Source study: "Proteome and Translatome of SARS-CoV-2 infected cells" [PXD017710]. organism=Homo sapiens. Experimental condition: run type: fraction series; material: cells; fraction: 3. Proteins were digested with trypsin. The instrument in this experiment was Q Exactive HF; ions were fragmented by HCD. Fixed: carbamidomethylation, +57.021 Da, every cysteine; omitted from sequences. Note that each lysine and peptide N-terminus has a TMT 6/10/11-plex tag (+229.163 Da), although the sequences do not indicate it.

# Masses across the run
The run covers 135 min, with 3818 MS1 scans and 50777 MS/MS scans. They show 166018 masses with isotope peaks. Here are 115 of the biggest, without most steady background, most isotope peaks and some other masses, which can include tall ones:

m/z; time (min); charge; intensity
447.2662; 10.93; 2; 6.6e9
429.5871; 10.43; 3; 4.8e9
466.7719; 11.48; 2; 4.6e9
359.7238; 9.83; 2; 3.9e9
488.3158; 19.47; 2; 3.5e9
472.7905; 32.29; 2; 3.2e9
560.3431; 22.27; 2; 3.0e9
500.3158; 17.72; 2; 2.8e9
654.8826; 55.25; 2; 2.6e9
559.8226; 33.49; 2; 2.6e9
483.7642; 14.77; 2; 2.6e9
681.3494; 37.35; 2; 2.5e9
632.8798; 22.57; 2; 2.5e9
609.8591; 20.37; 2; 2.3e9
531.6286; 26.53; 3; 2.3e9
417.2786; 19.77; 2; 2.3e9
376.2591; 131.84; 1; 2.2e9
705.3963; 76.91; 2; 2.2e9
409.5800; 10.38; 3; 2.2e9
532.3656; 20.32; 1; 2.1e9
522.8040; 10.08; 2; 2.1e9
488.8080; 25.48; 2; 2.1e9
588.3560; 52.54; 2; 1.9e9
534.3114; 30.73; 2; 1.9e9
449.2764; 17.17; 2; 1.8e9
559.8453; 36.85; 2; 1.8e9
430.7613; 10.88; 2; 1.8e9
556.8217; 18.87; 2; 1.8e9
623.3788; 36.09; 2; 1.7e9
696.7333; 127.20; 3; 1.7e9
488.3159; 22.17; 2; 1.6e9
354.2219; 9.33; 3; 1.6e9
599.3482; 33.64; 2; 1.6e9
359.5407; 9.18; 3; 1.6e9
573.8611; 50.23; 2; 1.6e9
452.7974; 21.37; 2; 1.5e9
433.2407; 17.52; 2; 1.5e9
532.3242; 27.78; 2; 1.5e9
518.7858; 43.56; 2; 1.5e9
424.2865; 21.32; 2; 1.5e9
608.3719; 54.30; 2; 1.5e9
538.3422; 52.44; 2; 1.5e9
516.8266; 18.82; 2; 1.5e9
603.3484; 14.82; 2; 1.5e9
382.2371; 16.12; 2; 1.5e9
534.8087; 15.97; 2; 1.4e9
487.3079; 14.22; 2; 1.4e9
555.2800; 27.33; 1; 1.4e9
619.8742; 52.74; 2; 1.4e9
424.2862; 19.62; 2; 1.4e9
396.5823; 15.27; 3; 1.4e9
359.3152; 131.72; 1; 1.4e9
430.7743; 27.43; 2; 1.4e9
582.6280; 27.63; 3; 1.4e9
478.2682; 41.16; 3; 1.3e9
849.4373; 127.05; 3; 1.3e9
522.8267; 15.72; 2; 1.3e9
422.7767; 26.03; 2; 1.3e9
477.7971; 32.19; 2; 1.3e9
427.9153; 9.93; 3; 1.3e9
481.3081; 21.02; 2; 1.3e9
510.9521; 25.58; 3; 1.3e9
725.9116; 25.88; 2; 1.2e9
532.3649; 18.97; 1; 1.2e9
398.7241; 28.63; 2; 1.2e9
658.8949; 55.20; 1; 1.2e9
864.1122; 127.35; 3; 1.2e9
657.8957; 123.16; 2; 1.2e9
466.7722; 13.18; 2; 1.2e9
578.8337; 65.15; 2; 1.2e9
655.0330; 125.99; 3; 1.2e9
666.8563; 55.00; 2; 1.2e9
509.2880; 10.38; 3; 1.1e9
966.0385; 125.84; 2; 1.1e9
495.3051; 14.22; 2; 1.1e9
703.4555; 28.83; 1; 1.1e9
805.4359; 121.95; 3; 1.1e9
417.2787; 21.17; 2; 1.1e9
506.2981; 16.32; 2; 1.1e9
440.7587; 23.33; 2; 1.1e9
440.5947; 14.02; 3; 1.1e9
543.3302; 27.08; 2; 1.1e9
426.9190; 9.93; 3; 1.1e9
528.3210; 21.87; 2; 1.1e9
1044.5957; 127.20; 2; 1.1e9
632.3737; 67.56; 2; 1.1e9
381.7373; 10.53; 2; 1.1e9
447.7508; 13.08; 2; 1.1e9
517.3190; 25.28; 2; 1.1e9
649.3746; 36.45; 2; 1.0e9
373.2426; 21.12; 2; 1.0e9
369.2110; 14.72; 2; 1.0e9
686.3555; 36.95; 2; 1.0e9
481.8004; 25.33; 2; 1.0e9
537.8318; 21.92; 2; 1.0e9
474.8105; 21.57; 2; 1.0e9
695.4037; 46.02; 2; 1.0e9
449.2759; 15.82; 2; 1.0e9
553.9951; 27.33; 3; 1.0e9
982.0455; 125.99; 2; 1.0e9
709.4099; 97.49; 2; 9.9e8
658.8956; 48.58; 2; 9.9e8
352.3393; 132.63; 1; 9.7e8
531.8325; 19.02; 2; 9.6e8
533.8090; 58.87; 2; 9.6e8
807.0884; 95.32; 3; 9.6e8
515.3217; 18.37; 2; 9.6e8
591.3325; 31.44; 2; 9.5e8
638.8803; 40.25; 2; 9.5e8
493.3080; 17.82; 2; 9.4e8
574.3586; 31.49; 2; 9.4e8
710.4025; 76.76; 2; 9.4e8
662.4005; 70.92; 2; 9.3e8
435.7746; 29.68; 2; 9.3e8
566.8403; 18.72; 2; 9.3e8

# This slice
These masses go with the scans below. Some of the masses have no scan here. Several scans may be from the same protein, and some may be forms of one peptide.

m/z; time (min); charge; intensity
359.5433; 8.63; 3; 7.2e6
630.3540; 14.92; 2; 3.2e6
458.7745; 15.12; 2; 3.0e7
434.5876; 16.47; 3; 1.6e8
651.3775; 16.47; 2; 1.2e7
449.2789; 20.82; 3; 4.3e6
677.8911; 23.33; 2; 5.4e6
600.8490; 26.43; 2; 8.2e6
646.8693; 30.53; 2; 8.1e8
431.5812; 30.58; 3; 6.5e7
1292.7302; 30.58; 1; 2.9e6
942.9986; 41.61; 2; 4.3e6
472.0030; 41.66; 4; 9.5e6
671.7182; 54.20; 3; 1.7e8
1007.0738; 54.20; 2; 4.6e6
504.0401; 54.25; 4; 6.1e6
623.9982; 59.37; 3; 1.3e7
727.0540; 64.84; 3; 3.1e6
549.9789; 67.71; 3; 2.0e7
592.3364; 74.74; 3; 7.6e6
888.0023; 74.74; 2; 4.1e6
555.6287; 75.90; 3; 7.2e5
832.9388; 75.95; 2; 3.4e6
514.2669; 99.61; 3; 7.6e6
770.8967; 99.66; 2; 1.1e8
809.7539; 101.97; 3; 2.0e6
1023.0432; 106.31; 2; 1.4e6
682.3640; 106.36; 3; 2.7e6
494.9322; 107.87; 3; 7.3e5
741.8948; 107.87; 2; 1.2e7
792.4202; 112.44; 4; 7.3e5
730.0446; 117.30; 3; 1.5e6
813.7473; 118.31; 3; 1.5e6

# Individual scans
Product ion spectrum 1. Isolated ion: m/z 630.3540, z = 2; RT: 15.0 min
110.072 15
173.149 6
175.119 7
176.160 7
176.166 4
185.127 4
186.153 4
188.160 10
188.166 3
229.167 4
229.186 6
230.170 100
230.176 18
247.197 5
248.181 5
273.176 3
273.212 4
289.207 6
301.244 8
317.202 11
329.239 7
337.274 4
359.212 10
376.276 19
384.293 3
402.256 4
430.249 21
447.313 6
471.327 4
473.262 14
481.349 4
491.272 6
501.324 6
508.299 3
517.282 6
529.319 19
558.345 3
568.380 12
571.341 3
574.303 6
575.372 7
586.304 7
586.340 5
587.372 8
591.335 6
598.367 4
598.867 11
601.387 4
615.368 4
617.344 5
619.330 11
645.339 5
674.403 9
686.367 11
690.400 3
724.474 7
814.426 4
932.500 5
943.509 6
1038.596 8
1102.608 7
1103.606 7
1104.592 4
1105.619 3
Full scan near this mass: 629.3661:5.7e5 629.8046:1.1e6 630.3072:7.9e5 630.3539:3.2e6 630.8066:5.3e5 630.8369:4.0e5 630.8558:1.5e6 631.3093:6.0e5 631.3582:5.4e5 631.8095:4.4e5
Interpreted peaks:
230.170 tag ion
289.207 a1+
317.202 b1+
376.276 y1+
586.304 b4+
587.372 y4+
674.403 y5+
943.509 y8+
Suggested sequence: SPGDSPGGK
Confidence: probable
Other possibilities: none
From: Transforming acidic coiled-coil-containing protein 2 (TACC2, O95359)

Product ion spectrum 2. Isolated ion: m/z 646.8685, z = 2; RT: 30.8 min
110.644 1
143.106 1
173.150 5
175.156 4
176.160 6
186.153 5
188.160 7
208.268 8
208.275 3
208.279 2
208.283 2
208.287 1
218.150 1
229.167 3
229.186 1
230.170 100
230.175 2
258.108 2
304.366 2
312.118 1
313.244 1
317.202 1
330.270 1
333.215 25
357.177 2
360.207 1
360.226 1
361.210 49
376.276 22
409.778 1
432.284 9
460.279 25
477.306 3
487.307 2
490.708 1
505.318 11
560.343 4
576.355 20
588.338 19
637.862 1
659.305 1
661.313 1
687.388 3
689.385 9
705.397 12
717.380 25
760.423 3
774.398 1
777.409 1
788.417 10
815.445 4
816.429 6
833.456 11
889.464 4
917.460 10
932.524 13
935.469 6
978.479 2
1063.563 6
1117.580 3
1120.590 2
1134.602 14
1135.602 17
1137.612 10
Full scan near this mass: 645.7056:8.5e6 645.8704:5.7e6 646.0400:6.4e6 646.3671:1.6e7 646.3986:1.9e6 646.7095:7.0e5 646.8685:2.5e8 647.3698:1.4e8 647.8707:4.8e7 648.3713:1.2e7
Interpreted peaks:
230.170 tag ion
258.108 int. QE
333.215 a1+
357.177 int. VQE
361.210 b1+
376.276 y1+
432.284 a2+
460.279 b2+
487.307 y2-H2O+
505.318 y2+
560.343 a3+
576.355 y3+
588.338 b3+
637.862 p-H2O++
687.388 y4-H2O+
689.385 a4+
705.397 y4+
717.380 b4+
760.423 a5+
788.417 b5+
815.445 y5-H2O+
816.429 y5-NH3+
833.456 y5+
889.464 a6+
917.460 b6+
932.524 y6+
Suggested sequence: MVQEAEK
Confidence: confident
Other possibilities: none
From: Heat shock cognate 71 kDa protein (HSPA8, P11142) (or a close relative)

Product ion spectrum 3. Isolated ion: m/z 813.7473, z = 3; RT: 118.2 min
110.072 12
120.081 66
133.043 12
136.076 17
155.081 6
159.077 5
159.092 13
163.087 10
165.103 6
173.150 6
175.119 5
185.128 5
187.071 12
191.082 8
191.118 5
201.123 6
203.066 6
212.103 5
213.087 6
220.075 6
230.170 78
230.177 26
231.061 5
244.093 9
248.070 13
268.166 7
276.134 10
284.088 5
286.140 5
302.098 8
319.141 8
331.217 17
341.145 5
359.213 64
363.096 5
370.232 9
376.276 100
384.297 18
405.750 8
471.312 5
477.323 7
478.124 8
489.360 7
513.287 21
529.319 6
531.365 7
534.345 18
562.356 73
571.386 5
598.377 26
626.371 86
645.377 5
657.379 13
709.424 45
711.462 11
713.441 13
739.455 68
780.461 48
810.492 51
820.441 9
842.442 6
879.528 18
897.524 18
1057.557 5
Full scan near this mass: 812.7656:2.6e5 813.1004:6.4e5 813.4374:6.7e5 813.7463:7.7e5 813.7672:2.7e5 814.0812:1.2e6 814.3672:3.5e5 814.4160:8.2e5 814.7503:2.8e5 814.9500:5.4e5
Interpreted peaks:
120.081 immonium F
133.043 immonium C(cam)
155.081 int. PG
159.077 int. AS
159.092 immonium W
185.128 int. LA
187.071 int. GE
203.066 int. SD
220.075 int. SC-CO
230.170 tag ion
231.061 int. DD
248.070 int. SC
268.166 int. PGL
284.088 int. DGE-H2O
286.140 int. GEV
302.098 int. DGE
331.217 a1+
359.213 b1+
363.096 int. CSD
376.276 y1+
478.124 int. CSDD
513.287 b3+
562.356 y2+
598.377 a4+
626.371 b4+
709.424 y3+
711.462 a5+
739.455 b5+
780.461 y4+
810.492 b6+
879.528 y5+
897.524 b7+
1057.557 b8+
Suggested sequence: EPGLLASCSDDGEVAFWK
Confidence: confident
Other possibilities: none
From: Probable cytosolic iron-sulfur protein assembly protein CIAO1 (CIAO1, O76071)

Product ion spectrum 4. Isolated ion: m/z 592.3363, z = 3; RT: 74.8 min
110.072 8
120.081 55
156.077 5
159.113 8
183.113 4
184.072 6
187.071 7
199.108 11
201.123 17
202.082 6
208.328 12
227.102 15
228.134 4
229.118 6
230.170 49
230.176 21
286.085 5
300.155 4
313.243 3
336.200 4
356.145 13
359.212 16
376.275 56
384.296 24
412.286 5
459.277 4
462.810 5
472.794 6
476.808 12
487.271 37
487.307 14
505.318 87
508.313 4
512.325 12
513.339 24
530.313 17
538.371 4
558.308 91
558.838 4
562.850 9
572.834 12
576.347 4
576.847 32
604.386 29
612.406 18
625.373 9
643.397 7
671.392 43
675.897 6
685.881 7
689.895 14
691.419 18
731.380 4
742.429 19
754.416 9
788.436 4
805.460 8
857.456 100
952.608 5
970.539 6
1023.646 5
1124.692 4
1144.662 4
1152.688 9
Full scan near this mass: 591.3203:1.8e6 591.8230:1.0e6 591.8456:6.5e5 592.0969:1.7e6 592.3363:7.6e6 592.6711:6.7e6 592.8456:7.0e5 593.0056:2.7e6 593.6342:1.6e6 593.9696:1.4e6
Interpreted peaks:
184.072 int. NS-H2O
187.071 int. AD
201.123 int. DL-CO
202.082 int. NS
228.134 int. LN
229.118 int. DL
230.170 tag ion
300.155 int. LAD
359.212 b1+
376.275 y1+
459.277 a2+
487.271 b2+
487.307 y2-H2O+
505.318 y2+
530.313 a3+
558.308 b3+
604.386 y3+
643.397 a4+
671.392 b4+
691.419 y4+
742.429 b5+
788.436 y5-NH3+
805.460 y5+
857.456 b6+
970.539 b7+
Suggested sequence: EQALADLNSVEK
Confidence: confident
Other possibilities: none
From: Transforming acidic coiled-coil-containing protein 2 (TACC2, O95359)

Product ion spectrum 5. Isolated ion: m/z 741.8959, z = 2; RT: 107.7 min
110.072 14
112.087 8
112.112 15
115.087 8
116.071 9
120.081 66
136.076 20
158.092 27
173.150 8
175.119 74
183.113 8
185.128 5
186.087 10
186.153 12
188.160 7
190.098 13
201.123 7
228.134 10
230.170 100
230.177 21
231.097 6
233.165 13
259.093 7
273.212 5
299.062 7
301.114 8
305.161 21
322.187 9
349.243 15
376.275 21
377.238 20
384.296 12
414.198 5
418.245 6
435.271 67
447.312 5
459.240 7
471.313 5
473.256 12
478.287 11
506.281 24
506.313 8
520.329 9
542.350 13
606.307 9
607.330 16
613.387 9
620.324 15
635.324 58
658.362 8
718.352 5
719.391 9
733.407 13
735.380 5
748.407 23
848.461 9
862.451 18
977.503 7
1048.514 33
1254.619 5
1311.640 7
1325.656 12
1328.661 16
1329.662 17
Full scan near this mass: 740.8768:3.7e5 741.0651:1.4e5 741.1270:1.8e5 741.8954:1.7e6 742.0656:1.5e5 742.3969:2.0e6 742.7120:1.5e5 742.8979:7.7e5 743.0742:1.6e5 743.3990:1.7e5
Interpreted peaks:
112.087 immonium R-NH3
120.081 immonium F
158.092 y1-NH3+
175.119 y1+
186.087 int. NA
228.134 int. LN
230.170 tag ion
231.097 int. EE-CO
259.093 int. EE
301.114 int. NAD
305.161 y2-NH3+
322.187 y2+
349.243 a1+
377.238 b1+
414.198 int. LNAD
418.245 y3-NH3+
435.271 y3+
478.287 a2+
506.281 b2+
607.330 a3+
635.324 b3+
718.352 y6-NH3+
735.380 y6+
748.407 b4+
848.461 y7+
862.451 b5+
977.503 y8+
1048.514 b7+
Suggested sequence: FEELNADLFR
Confidence: confident
Other possibilities: none
From: Heat shock cognate 71 kDa protein (HSPA8, P11142) (or a close relative)

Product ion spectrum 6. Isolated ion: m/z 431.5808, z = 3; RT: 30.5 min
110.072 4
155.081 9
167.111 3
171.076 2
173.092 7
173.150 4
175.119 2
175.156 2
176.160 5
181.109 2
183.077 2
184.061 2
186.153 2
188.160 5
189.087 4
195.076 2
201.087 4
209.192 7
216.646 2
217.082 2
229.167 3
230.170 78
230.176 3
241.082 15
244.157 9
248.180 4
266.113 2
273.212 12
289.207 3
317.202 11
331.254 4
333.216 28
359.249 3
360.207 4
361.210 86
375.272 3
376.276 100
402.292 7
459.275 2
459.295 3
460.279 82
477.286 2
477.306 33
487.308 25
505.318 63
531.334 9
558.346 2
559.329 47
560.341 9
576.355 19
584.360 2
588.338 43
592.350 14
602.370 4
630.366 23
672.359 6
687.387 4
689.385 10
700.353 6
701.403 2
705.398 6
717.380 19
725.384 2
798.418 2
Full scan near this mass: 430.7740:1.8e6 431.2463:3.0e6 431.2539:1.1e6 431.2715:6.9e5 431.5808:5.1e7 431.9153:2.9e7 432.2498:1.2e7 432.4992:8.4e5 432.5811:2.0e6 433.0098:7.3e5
The same neutral mass as scan 2, at another charge and at about the same time. The peaks in common include that scan's b1+, b2+, b3+, b4+, y1+, y2+, y3+ and y4+.
Interpreted peaks:
173.092 int. EA-CO
183.077 int. EA-H2O
201.087 int. EA
230.170 tag ion
244.157 y2-H2O++
333.216 a1+
359.249 y1-NH3+
361.210 b1+
376.276 y1+
460.279 b2+
487.308 y2-H2O+
505.318 y2+
558.346 y3-H2O+
559.329 y3-NH3+
560.341 a3+
576.355 y3+
588.338 b3+
687.387 y4-H2O+
689.385 a4+
700.353 b4-NH3+
705.398 y4+
717.380 b4+
Suggested sequence: MVQEAEK
Confidence: confident
Other possibilities: none
From: Heat shock cognate 71 kDa protein (HSPA8, P11142) (or a close relative)

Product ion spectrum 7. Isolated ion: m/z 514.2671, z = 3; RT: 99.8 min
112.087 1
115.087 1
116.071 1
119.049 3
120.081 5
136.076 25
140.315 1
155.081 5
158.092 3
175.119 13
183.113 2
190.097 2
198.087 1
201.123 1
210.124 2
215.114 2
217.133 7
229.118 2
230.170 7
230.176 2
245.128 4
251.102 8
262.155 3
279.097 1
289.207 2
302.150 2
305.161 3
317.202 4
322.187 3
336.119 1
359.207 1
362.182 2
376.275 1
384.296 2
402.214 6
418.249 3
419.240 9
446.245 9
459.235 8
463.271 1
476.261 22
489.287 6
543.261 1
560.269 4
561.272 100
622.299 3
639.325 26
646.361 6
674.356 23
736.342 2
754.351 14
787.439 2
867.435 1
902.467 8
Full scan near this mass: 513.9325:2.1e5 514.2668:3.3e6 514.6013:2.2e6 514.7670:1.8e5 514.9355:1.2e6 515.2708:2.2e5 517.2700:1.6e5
Interpreted peaks:
112.087 immonium R-NH3
120.081 immonium F
136.076 immonium Y
155.081 int. GP
158.092 y1-NH3+
175.119 y1+
201.123 int. DL-CO
210.124 y3++
217.133 int. PF-CO
229.118 int. DL
230.170 tag ion
245.128 int. PF
251.102 int. DY-CO
279.097 int. DY
289.207 a1+
302.150 int. GPF
305.161 y2-NH3+
317.202 b1+
322.187 y2+
336.119 int. DYG
402.214 y3-NH3+
418.249 a2+
419.240 y3+
446.245 b2+
459.235 y4-NH3+
476.261 y4+
543.261 b3-H2O+
561.272 b3+
622.299 y5-NH3+
639.325 y5+
646.361 a4+
674.356 b4+
736.342 y6-H2O+
754.351 y6+
787.439 b5+
867.435 y7+
902.467 b6+
Suggested sequence: SEDLLDYGPFR
Confidence: confident
Other possibilities: none
From: Dolichyl-diphosphooligosaccharide--protein glycosyltransferase subunit 1 (RPN1, P04843)

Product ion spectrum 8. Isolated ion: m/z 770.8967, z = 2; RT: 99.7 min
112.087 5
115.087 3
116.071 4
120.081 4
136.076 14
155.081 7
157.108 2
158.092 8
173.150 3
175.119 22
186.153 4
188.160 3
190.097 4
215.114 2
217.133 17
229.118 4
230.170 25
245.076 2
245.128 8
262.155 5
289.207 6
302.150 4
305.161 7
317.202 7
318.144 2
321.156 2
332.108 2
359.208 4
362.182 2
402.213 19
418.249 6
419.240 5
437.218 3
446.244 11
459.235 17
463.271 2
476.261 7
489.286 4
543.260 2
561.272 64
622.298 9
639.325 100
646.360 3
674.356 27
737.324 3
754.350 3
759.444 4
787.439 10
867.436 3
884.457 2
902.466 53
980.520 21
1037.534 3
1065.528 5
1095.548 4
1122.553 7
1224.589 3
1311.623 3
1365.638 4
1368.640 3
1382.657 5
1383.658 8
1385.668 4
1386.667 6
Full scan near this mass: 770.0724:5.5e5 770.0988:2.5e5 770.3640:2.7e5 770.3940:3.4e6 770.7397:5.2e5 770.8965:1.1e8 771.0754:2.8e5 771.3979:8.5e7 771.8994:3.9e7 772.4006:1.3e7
Same neutral mass as scan 7, at another charge and at about the same time. The peaks in common include that scan's b5+, b6+, y1+, y3+, y4+, y5+, y6+ and y7+.
Interpreted peaks:
112.087 immonium R-NH3
120.081 immonium F
136.076 immonium Y
155.081 int. GP
157.108 y1-H2O+
158.092 y1-NH3+
175.119 y1+
217.133 int. PF-CO
229.118 int. DL
230.170 tag ion
245.076 int. ED
245.128 int. PF
289.207 a1+
302.150 int. GPF
305.161 y2-NH3+
317.202 b1+
318.144 int. YGP
402.213 y3-NH3+
418.249 a2+
419.240 y3+
446.244 b2+
459.235 y4-NH3+
476.261 y4+
543.260 b3-H2O+
561.272 b3+
622.298 y5-NH3+
639.325 y5+
646.360 a4+
674.356 b4+
737.324 y6-NH3+
754.350 y6+
759.444 a5+
787.439 b5+
867.436 y7+
884.457 b6-H2O+
902.466 b6+
980.520 y8+
1037.534 a7+
1065.528 b7+
1095.548 y9+
1122.553 b8+
1224.589 y10+
Suggested sequence: SEDLLDYGPFR
Confidence: confident
Other possibilities: none
From: Dolichyl-diphosphooligosaccharide--protein glycosyltransferase subunit 1 (RPN1, P04843)

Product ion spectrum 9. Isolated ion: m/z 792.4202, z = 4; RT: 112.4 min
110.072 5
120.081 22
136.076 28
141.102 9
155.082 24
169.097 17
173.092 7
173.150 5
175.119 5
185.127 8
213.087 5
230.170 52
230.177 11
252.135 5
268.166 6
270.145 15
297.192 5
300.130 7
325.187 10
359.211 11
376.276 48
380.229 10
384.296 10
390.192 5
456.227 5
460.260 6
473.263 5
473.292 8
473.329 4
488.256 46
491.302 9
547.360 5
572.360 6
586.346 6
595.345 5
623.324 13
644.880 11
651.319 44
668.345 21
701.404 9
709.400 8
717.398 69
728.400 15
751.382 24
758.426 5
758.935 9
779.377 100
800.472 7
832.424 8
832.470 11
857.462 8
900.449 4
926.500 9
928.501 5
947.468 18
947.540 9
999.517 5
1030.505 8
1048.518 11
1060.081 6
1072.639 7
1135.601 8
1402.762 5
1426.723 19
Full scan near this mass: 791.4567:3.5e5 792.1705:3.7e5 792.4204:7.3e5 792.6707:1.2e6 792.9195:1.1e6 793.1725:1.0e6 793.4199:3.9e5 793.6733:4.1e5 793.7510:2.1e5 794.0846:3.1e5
Interpreted peaks:
120.081 immonium F
136.076 immonium Y
141.102 int. PA-CO
155.082 int. PG
169.097 int. PA
173.092 int. AT
213.087 int. DP
230.170 tag ion
252.135 int. PAT-H2O
268.166 int. PGL
270.145 int. PAT
325.187 int. PGLG
359.211 b1+
376.276 y1+
456.227 int. PGLGM
460.260 a2+
473.292 y2-H2O+
488.256 b2+
491.302 y2+
572.360 int. VKD
595.345 y6++
623.324 a3+
644.880 y7++
651.319 b3+
701.404 int. EVKD
709.400 y8++
717.398 y4+
751.382 a4+
758.935 y9++
779.377 b4+
832.424 y5+
832.470 y10++
926.500 y12++
947.468 b6+
1030.505 b7-H2O+
1048.518 b7+
1060.081 y15++
Suggested sequence: EEYQPATPGLGMFVEVKDPEDK
Confidence: confident
Other possibilities: none
From: Transmembrane emp24 domain-containing protein 9 (TMED9, Q9BVK6)

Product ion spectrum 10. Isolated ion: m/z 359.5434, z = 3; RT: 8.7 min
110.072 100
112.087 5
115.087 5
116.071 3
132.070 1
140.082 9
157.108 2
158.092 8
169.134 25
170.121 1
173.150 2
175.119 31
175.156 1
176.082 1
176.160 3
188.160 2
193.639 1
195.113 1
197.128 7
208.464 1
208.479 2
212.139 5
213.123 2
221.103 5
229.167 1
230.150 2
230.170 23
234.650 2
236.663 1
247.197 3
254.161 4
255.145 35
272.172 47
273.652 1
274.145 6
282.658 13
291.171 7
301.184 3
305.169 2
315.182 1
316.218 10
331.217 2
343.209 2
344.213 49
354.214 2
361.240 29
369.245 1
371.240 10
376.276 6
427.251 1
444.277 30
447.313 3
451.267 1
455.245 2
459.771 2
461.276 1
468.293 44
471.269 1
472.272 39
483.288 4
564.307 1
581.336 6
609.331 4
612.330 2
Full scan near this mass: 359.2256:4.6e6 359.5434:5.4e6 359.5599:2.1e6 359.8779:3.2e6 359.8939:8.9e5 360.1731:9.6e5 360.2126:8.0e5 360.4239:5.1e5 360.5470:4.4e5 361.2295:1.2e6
Interpreted peaks:
110.072 immonium H
112.087 immonium R-NH3
157.108 y1-H2O+
158.092 y1-NH3+
169.134 int. PV-CO
175.119 y1+
197.128 int. PV
230.170 tag ion
234.650 y4++
254.161 y2-H2O+
255.145 y2-NH3+
272.172 y2+
305.169 b3++
316.218 a1+
344.213 b1+
354.214 y3-NH3+
371.240 y3+
444.277 a2+
451.267 y4-NH3+
455.245 b2-NH3+
468.293 y4+
472.272 b2+
581.336 a3+
609.331 b3+
Suggested sequence: NQHPVPR
Confidence: confident
Other possibilities: none
From: Transforming acidic coiled-coil-containing protein 2 (TACC2, O95359)

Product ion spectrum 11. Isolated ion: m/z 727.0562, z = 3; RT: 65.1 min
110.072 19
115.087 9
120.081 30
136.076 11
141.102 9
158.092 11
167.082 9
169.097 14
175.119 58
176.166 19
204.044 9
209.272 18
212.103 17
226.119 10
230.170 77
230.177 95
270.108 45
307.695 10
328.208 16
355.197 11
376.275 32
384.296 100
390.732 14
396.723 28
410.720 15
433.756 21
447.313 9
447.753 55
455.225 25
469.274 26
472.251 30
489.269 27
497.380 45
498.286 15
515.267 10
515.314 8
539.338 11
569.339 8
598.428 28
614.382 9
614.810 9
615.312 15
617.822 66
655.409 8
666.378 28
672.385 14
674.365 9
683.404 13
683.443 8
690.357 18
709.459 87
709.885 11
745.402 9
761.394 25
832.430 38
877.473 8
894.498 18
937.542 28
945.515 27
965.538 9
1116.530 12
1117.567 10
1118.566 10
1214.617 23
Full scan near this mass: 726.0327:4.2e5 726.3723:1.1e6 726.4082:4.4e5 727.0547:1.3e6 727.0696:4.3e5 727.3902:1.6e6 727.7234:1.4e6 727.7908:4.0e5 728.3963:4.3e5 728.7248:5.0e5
Interpreted peaks:
120.081 immonium F
158.092 y1-NH3+
175.119 y1+
226.119 int. APG
230.170 tag ion
270.108 int. PGD
390.732 b5++
447.753 b6++
455.225 y4-NH3+
472.251 y4+
498.286 b2-NH3+
515.314 b2+
617.822 b10++
655.409 a4+
666.378 b4-NH3+
674.365 b11++
683.404 b4+
690.357 y6+
709.885 b12++
745.402 b13++
761.394 y7+
832.430 y8+
877.473 b6-NH3+
894.498 b6+
937.542 a7+
945.515 y9+
965.538 b7+
1117.567 y11+
1118.566 y11+ isotope
1214.617 y12+
Suggested sequence: REPAPNAPGDIAAAFPAER
Confidence: confident
Other possibilities: none
From: Transforming acidic coiled-coil-containing protein 2 (TACC2, O95359)

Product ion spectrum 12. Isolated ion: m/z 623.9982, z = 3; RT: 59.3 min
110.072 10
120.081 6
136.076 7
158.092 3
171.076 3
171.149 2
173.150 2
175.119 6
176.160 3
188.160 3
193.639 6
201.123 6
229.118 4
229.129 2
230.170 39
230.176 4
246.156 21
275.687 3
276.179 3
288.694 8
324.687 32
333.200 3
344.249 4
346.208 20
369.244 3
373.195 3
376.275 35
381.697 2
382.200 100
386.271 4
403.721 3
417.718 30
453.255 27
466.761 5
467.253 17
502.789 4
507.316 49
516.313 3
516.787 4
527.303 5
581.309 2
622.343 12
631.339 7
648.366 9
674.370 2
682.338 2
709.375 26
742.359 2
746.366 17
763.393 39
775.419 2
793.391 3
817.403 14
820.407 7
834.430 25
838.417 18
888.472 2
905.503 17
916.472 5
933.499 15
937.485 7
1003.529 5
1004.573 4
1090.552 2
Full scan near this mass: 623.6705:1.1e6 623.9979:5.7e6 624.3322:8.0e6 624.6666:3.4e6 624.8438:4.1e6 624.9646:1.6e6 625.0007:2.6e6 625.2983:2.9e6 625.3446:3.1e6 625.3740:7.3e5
Interpreted peaks:
120.081 immonium F
193.639 b1++
201.123 int. VQ[+0.9840]-CO
229.118 int. VQ[+0.9840]
230.170 tag ion
324.687 b3++
373.195 b4-H2O++
376.275 y1+
382.200 b4++
386.271 b1+
417.718 b5++
467.253 b6++
507.316 y2+
516.313 b2-NH3+
516.787 b7++
581.309 b8++
622.343 y3+
631.339 b3-NH3+
648.366 b3+
682.338 b10++
709.375 y4+
746.366 b4-NH3+
763.393 b4+
817.403 b5-NH3+
820.407 y5-H2O+
834.430 b5+
838.417 y5+
905.503 a6+
916.472 b6-NH3+
933.499 b6+
937.485 y6+
Suggested sequence: RFDDAVVQ[+0.9840]SDMK
Confidence: confident
Other possibilities: none
From: Heat shock cognate 71 kDa protein (HSPA8, P11142)

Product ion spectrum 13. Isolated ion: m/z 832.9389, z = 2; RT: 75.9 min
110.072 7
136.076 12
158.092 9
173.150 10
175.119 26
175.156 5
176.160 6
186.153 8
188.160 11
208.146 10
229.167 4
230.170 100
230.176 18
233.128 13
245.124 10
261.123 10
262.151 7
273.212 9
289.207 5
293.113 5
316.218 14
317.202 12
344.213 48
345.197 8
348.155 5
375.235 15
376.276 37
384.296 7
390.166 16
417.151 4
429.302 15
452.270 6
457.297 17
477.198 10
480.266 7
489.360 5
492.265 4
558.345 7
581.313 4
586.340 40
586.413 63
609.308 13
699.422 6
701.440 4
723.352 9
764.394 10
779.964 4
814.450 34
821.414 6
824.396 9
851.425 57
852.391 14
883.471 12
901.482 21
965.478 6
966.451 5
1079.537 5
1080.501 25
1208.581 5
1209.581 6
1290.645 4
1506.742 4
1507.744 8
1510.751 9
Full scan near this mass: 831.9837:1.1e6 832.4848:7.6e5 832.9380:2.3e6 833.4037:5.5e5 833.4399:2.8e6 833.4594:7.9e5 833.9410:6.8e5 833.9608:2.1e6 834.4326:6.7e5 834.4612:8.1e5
Interpreted peaks:
136.076 immonium Y
158.092 y1-NH3+
175.119 y1+
230.170 tag ion
233.128 int. PY-CO
245.124 y2-NH3+
261.123 int. PY
262.151 y2+
293.113 int. YE
316.218 a1+
344.213 b1+
348.155 int. SPY
375.235 y3+
390.166 int. PYE
429.302 a2+
457.297 b2+
477.198 int. SPYE
558.345 a3+
586.340 b3+
699.422 b4+
764.394 y6+
814.450 b5+
851.425 y7+
883.471 b6-H2O+
901.482 b6+
966.451 y8+
1079.537 y9+
1208.581 y10+
1209.581 y10+ isotope
1290.645 b9+
Suggested sequence: NIEIDSPYEISR
Confidence: confident
Other possibilities: none
From: Dolichyl-diphosphooligosaccharide--protein glycosyltransferase subunit 1 (RPN1, P04843)

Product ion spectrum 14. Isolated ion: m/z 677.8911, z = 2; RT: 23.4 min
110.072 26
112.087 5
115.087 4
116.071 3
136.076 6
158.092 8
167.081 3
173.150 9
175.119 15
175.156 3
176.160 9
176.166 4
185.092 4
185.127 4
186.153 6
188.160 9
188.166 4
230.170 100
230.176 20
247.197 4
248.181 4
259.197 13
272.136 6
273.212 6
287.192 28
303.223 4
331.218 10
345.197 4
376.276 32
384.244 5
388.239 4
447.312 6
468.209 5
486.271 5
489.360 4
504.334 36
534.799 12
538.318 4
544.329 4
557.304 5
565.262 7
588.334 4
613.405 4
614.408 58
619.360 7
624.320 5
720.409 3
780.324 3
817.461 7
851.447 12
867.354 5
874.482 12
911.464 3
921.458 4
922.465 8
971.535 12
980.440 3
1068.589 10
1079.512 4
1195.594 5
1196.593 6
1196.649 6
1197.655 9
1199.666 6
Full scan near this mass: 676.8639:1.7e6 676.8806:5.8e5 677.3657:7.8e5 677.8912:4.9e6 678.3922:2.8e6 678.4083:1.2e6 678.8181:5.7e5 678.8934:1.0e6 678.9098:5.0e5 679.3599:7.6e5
Interpreted peaks:
230.170 tag ion
259.197 a1+
287.192 b1+
376.276 y1+
384.244 b2+
447.312 y2+
468.209 int. PGPTD
486.271 y8++
504.334 y3+
534.799 y9++
538.318 b4+
565.262 int. PPGPTD
619.360 y4+
720.409 y5+
817.461 y6+
851.447 b7+
874.482 y7+
971.535 y8+
1068.589 y9+
Suggested sequence: GPPGPTDGAK
Confidence: confident
Other possibilities: none
From: Transforming acidic coiled-coil-containing protein 2 (TACC2, O95359)

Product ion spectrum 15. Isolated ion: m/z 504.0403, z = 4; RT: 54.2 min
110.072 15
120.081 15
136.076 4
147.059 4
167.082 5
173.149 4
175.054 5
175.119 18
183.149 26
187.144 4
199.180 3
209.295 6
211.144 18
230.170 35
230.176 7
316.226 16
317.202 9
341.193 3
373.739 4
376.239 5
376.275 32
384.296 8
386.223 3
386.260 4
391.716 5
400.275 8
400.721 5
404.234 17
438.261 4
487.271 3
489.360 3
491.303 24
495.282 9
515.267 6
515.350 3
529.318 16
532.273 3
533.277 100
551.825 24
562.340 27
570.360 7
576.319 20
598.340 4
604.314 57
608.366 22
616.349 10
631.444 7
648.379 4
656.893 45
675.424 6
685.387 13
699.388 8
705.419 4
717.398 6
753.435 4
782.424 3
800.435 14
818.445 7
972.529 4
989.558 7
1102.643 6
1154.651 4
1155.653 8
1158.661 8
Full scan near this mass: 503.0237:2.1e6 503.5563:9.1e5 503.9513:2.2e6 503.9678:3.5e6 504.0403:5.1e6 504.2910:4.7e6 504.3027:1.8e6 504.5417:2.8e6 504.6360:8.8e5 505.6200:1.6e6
Interpreted peaks:
175.119 y1+
183.149 int. PL-CO
211.144 int. PL
230.170 tag ion
316.226 y3++
317.202 b1+
373.739 y4++
376.239 a2+
386.223 b2-H2O+
404.234 b2+
438.261 y5++
495.282 y6++
515.267 b3-H2O+
515.350 y2-NH3+
533.277 b3+
551.825 y7++
576.319 a4+
604.314 b4+
608.366 y8++
631.444 y3+
648.379 y9-NH3++
656.893 y9++
705.419 y10++
972.529 y6-NH3+
989.558 y6+
1102.643 y7+
Suggested sequence: SSEAPPLINEDVKR
Confidence: confident
Other possibilities: none
From: Dolichyl-diphosphooligosaccharide--protein glycosyltransferase subunit 1 (RPN1, P04843)

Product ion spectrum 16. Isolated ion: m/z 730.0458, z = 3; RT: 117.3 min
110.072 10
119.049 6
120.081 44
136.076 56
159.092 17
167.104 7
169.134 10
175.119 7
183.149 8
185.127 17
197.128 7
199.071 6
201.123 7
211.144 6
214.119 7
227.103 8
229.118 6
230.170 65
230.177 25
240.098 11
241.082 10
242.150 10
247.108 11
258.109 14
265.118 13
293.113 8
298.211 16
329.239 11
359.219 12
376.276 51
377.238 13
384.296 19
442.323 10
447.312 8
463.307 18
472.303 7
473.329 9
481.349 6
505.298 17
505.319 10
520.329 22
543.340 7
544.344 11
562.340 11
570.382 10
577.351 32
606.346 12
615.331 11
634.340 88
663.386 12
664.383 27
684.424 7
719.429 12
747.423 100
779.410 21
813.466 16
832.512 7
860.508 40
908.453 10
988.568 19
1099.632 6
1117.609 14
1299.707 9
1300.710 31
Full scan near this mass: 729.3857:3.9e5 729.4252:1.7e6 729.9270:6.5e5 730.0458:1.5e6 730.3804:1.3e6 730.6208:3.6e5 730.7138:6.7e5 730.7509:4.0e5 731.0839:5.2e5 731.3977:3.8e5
Interpreted peaks:
120.081 immonium F
136.076 immonium Y
230.170 tag ion
240.098 int. QE-H2O
242.150 int. IQ
258.109 int. QE
265.118 int. EY-CO
293.113 int. EY
376.276 y1+
377.238 b1+
463.307 y2+
505.298 b2+
520.329 y3+
577.351 y4+
606.346 a3+
634.340 b3+
664.383 y5+
719.429 a4+
747.423 b4+
779.410 y6+
832.512 a5+
860.508 b5+
908.453 y7+
988.568 b6+
1117.609 b7+
Suggested sequence: FQELIQEYEDSGGSK
Confidence: confident
Other possibilities: none
From: S-adenosyl-L-methionine-dependent tRNA 4-demethylwyosine synthase TYW1B (TYW1B, Q6NUM6) (or a close relative)

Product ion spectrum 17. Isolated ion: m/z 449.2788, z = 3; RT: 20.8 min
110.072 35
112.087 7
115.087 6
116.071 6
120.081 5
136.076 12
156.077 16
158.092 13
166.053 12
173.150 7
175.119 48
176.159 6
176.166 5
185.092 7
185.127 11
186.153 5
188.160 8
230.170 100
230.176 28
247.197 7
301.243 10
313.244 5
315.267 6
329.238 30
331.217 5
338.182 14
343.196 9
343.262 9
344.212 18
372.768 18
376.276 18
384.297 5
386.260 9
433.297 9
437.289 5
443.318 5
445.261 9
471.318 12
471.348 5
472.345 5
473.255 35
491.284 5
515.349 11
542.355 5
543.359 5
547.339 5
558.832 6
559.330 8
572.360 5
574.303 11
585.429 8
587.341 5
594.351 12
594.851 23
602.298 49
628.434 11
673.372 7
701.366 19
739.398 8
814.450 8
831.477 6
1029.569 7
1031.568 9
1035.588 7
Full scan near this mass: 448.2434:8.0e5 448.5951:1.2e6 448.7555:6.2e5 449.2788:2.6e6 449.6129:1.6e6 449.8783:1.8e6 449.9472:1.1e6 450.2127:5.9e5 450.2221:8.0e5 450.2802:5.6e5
Interpreted peaks:
112.087 immonium R-NH3
158.092 y1-NH3+
175.119 y1+
230.170 tag ion
344.212 b1+
372.768 y4++
437.289 y5++
445.261 a2+
473.255 b2+
515.349 y2-NH3+
574.303 a3+
602.298 b3+
628.434 y3-NH3+
673.372 a4+
701.366 b4+
814.450 b5+
Suggested sequence: NEEVLKR
Confidence: confident
Other possibilities: none
From: Transforming acidic coiled-coil-containing protein 2 (TACC2, O95359)

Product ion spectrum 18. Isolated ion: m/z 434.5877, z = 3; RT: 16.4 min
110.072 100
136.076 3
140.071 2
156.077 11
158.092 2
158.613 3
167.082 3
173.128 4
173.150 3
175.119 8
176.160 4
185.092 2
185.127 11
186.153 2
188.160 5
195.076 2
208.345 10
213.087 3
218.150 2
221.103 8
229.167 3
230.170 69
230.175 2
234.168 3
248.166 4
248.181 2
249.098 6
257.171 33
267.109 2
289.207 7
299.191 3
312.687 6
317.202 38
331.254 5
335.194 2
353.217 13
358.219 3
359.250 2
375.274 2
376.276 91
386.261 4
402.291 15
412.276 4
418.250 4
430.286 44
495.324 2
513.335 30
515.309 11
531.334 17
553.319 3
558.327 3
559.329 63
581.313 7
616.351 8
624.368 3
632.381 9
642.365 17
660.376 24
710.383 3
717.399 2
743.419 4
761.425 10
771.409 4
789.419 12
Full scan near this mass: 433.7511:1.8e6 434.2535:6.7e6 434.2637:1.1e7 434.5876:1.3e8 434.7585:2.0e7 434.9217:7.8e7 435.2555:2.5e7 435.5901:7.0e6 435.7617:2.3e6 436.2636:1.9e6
Interpreted peaks:
110.072 immonium H
230.170 tag ion
249.098 int. EH-H2O
257.171 y2++
267.109 int. EH
289.207 a1+
312.687 y3-H2O++
317.202 b1+
359.250 y1-NH3+
376.276 y1+
402.291 a2+
412.276 b2-H2O+
430.286 b2+
495.324 y2-H2O+
513.335 y2+
531.334 a3+
559.329 b3+
624.368 y3-H2O+
632.381 a4+
660.376 b4+
743.419 y4+
761.425 a5+
771.409 b5-H2O+
789.419 b5+
Suggested sequence: SLETEHK
Confidence: confident
Other possibilities: none
From: Dolichyl-diphosphooligosaccharide--protein glycosyltransferase subunit 1 (RPN1, P04843)

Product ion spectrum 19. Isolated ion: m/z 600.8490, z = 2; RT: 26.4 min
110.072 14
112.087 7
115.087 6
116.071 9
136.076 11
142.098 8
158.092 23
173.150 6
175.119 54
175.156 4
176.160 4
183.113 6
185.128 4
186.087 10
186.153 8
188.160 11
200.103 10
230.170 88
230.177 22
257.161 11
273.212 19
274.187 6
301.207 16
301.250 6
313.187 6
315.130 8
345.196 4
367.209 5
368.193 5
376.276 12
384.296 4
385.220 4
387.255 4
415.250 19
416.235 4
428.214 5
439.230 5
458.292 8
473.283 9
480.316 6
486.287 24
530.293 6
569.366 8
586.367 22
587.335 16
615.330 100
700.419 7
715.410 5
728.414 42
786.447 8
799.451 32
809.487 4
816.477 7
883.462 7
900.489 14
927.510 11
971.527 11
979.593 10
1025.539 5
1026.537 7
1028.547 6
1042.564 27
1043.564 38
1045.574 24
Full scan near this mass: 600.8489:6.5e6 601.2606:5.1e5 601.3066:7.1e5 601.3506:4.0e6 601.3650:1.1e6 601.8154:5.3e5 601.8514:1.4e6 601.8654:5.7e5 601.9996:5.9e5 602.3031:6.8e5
Interpreted peaks:
112.087 immonium R-NH3
158.092 y1-NH3+
175.119 y1+
185.128 int. IA
186.087 int. NA
200.103 int. AQ
230.170 tag ion
257.161 y2-NH3+
273.212 a1+
274.187 y2+
301.207 b1+
313.187 int. IAQ
315.130 int. NAE
385.220 y3-NH3+
387.255 a2+
415.250 b2+
428.214 int. NAEI
458.292 a3+
473.283 y4+
486.287 b3+
586.367 y5+
587.335 a4+
615.330 b4+
700.419 a5+
715.410 y6+
728.414 b5+
786.447 y7+
799.451 b6+
883.462 y8-NH3+
900.489 y8+
927.510 b7+
Suggested sequence: ANAEIAQVR
Confidence: confident
Other possibilities: none
From: Transforming acidic coiled-coil-containing protein 2 (TACC2, O95359)

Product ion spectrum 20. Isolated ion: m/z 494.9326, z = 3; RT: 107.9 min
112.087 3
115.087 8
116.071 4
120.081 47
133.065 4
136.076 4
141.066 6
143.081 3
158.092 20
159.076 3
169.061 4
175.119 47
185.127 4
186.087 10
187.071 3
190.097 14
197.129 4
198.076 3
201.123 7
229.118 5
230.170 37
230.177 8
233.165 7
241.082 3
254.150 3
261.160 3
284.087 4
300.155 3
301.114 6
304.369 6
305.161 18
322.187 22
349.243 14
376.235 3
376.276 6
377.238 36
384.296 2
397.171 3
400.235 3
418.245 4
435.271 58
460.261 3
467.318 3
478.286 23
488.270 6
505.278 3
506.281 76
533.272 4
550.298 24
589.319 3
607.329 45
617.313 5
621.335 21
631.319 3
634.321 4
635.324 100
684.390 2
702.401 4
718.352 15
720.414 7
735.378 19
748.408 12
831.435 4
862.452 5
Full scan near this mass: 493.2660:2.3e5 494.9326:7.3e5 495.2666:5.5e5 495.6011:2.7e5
The same neutral mass as scan 5, in a different charge state and at about the same time. Shared peaks include that scan's b2+, b3+, b4+, b5+, y1+, y2+, y3+ and y6+.
Interpreted peaks:
112.087 immonium R-NH3
120.081 immonium F
158.092 y1-NH3+
159.076 int. AD-CO
175.119 y1+
186.087 int. NA
187.071 int. AD
201.123 int. DL-CO
229.118 int. DL
230.170 tag ion
233.165 int. LF-CO
261.160 int. LF
300.155 int. ADL
301.114 int. NAD
305.161 y2-NH3+
322.187 y2+
349.243 a1+
377.238 b1+
418.245 y3-NH3+
435.271 y3+
478.286 a2+
488.270 b2-H2O+
506.281 b2+
533.272 y4-NH3+
550.298 y4+
607.329 a3+
617.313 b3-H2O+
621.335 y5+
635.324 b3+
718.352 y6-NH3+
720.414 a4+
735.378 y6+
748.408 b4+
831.435 y7-NH3+
862.452 b5+
Suggested sequence: FEELNADLFR
Confidence: confident
Other possibilities: none
From: Heat shock cognate 71 kDa protein (HSPA8, P11142) (or a close relative)

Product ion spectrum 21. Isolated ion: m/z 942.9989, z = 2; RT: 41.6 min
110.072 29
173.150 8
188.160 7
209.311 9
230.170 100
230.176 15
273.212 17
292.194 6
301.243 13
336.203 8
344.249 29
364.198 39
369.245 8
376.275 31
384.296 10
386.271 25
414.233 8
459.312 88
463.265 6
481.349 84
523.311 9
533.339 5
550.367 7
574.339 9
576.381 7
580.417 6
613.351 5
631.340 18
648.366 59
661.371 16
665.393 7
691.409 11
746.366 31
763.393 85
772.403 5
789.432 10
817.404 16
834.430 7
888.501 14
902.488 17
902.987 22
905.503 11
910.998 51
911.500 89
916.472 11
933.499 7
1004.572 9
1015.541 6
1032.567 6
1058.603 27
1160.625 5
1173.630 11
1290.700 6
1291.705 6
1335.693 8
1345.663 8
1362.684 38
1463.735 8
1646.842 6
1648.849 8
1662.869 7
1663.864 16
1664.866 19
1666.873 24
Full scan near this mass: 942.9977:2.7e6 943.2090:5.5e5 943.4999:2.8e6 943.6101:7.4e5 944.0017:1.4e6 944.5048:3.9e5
Against scan 12, the neutral mass is about 15.01 Da heavier. The peaks in common include scan 12's b1+, b3+, b4+, b5+, b6+ and y1+.
Interpreted peaks:
230.170 tag ion
376.275 y1+
386.271 b1+
414.233 int. VVQS
459.312 y2-CH4SO+
523.311 y2+
533.339 b2+
574.339 y3-CH4SO+
631.340 b3-NH3+
648.366 b3+
661.371 y4-CH4SO+
746.366 b4-NH3+
763.393 b4+
789.432 y5-CH4SO+
817.404 b5-NH3+
834.430 b5+
888.501 y6-CH4SO+
905.503 a6+
910.998 p-CH4SO++
911.500 p-CH4SO++ isotope
916.472 b6-NH3+
933.499 b6+
1004.572 a7+
1015.541 b7-NH3+
1032.567 b7+
1058.603 y8-CH4SO+
1160.625 b8+
1173.630 y9-CH4SO+
1345.663 b10-NH3+
1362.684 b10+
Suggested sequence: RFDDAVVQSDM[+15.9949]K
Confidence: confident
Other possibilities: none
From: Heat shock cognate 71 kDa protein (HSPA8, P11142)

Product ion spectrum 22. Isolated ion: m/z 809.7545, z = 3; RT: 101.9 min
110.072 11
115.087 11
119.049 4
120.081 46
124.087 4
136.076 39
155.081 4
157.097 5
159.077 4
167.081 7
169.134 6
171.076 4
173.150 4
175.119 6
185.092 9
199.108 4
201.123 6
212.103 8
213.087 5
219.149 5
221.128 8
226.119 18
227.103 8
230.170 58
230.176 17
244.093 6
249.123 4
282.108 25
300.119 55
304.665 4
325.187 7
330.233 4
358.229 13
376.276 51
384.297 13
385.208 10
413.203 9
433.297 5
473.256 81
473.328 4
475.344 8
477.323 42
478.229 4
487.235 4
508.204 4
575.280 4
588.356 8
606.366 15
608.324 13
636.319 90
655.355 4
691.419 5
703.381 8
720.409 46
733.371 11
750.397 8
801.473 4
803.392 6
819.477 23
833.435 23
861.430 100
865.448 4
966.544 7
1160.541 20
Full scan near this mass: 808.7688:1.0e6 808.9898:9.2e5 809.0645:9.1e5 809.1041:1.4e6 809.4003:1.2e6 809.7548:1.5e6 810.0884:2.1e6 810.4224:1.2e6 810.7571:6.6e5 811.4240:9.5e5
Interpreted peaks:
120.081 immonium F
136.076 immonium Y
157.097 int. PS-CO
167.081 int. PS-H2O
185.092 int. PS
201.123 int. LS
221.128 int. TF-CO
226.119 int. PQ
230.170 tag ion
244.093 int. NE
249.123 int. TF
282.108 int. PSD-H2O
300.119 int. PSD
330.233 a1+
358.229 b1+
376.276 y1+
413.203 int. PSDL
473.256 b2+
477.323 y2+
588.356 y3-H2O+
606.366 y3+
608.324 a3+
636.319 b3+
703.381 y4-NH3+
720.409 y4+
733.371 b4+
801.473 y5-H2O+
819.477 y5+
833.435 a5+
861.430 b5+
966.544 y6+
1160.541 b8+
Suggested sequence: QDYPQPSDLSTFVNETK
Confidence: confident
Other possibilities: none
From: Transforming acidic coiled-coil-containing protein 2 (TACC2, O95359)

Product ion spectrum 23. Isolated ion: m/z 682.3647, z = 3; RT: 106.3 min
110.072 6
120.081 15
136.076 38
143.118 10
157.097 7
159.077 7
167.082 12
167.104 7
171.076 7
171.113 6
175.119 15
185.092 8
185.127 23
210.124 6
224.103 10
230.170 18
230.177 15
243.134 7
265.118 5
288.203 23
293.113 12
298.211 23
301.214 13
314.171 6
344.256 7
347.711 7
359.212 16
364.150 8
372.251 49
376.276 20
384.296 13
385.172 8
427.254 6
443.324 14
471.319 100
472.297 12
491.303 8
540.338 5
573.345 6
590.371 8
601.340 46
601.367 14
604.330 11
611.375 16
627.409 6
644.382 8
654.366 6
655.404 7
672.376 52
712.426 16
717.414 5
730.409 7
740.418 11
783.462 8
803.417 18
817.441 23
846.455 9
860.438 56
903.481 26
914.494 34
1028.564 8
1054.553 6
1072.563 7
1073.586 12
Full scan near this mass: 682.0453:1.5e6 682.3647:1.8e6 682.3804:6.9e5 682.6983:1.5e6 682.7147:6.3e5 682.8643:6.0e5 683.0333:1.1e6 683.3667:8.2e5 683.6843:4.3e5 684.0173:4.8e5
Interpreted peaks:
175.119 y1+
230.170 tag ion
288.203 y2+
314.171 int. LEA
359.212 b1+
385.172 int. PSEA
427.254 int. AIEI
472.297 b2+
573.345 a3+
601.340 b3+
601.367 y5+
644.382 a4+
654.366 b4-H2O+
672.376 b4+
730.409 y6+
803.417 b5+
817.441 y7+
860.438 b6+
914.494 y8+
1054.553 y10-H2O+
1072.563 y10+
Suggested sequence: ELEAMGLGTPSEAIEIR
Confidence: confident
Other possibilities: none
From: a variant or close relative of Transforming acidic coiled-coil-containing protein 2 (TACC2, O95359)

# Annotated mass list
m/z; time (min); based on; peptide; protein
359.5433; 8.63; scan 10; NQHPVPR; TACC2
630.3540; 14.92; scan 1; SPGDSPGGK; TACC2
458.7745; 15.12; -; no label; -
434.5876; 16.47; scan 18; SLETEHK; RPN1
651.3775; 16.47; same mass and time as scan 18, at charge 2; SLETEHK; RPN1
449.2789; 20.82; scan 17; NEEVLKR; TACC2
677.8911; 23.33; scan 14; GPPGPTDGAK; TACC2
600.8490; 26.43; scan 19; ANAEIAQVR; TACC2
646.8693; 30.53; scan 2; MVQEAEK; HSPA8 (or a close relative)
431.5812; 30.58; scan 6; MVQEAEK; HSPA8 (or a close relative)
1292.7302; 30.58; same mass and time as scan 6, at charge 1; MVQEAEK; HSPA8 (or a close relative)
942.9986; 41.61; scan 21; RFDDAVVQSDM[+15.9949]K; HSPA8
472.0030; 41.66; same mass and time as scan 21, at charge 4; RFDDAVVQSDM[+15.9949]K; HSPA8
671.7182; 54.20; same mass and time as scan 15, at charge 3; SSEAPPLINEDVKR; RPN1
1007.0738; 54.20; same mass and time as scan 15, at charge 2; SSEAPPLINEDVKR; RPN1
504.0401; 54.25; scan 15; SSEAPPLINEDVKR; RPN1
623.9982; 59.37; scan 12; RFDDAVVQ[+0.9840]SDMK; HSPA8
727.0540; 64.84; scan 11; REPAPNAPGDIAAAFPAER; TACC2
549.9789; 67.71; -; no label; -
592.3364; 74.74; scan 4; EQALADLNSVEK; TACC2
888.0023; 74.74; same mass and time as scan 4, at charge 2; EQALADLNSVEK; TACC2
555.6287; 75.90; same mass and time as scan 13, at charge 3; NIEIDSPYEISR; RPN1
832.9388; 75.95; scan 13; NIEIDSPYEISR; RPN1
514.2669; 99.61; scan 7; SEDLLDYGPFR; RPN1
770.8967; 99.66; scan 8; SEDLLDYGPFR; RPN1
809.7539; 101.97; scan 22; QDYPQPSDLSTFVNETK; TACC2
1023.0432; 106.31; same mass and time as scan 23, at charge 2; ELEAMGLGTPSEAIEIR; a variant or close relative of TACC2
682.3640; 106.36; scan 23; ELEAMGLGTPSEAIEIR; a variant or close relative of TACC2
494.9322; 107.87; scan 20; FEELNADLFR; HSPA8 (or a close relative)
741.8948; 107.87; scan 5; FEELNADLFR; HSPA8 (or a close relative)
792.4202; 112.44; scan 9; EEYQPATPGLGMFVEVKDPEDK; TMED9
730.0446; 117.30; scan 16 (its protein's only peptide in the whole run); FQELIQEYEDSGGSK; TYW1B (or a close relative) (rests on one peptide)
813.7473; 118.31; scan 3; EPGLLASCSDDGEVAFWK; CIAO1

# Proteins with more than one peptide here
- Scans 1, 4, 10, 11, 14, 17, 19, 22 and 23: 9 peptides of Transforming acidic coiled-coil-containing protein 2 (TACC2, O95359) or of its close relatives.
- Scans 2, 5, 6, 12, 20 and 21: 3 peptides of Heat shock cognate 71 kDa protein (HSPA8, P11142). These scans cover residues 77-88, 302-311 and 518-524 of its 646 residues. 2 of the peptides could also come from a close relative.
- Scans 7, 8, 13, 15 and 18: 4 peptides of Dolichyl-diphosphooligosaccharide--protein glycosyltransferase subunit 1 (RPN1, P04843). These scans cover residues 25-38, 194-204, 380-391 and 518-524 of its 607 residues.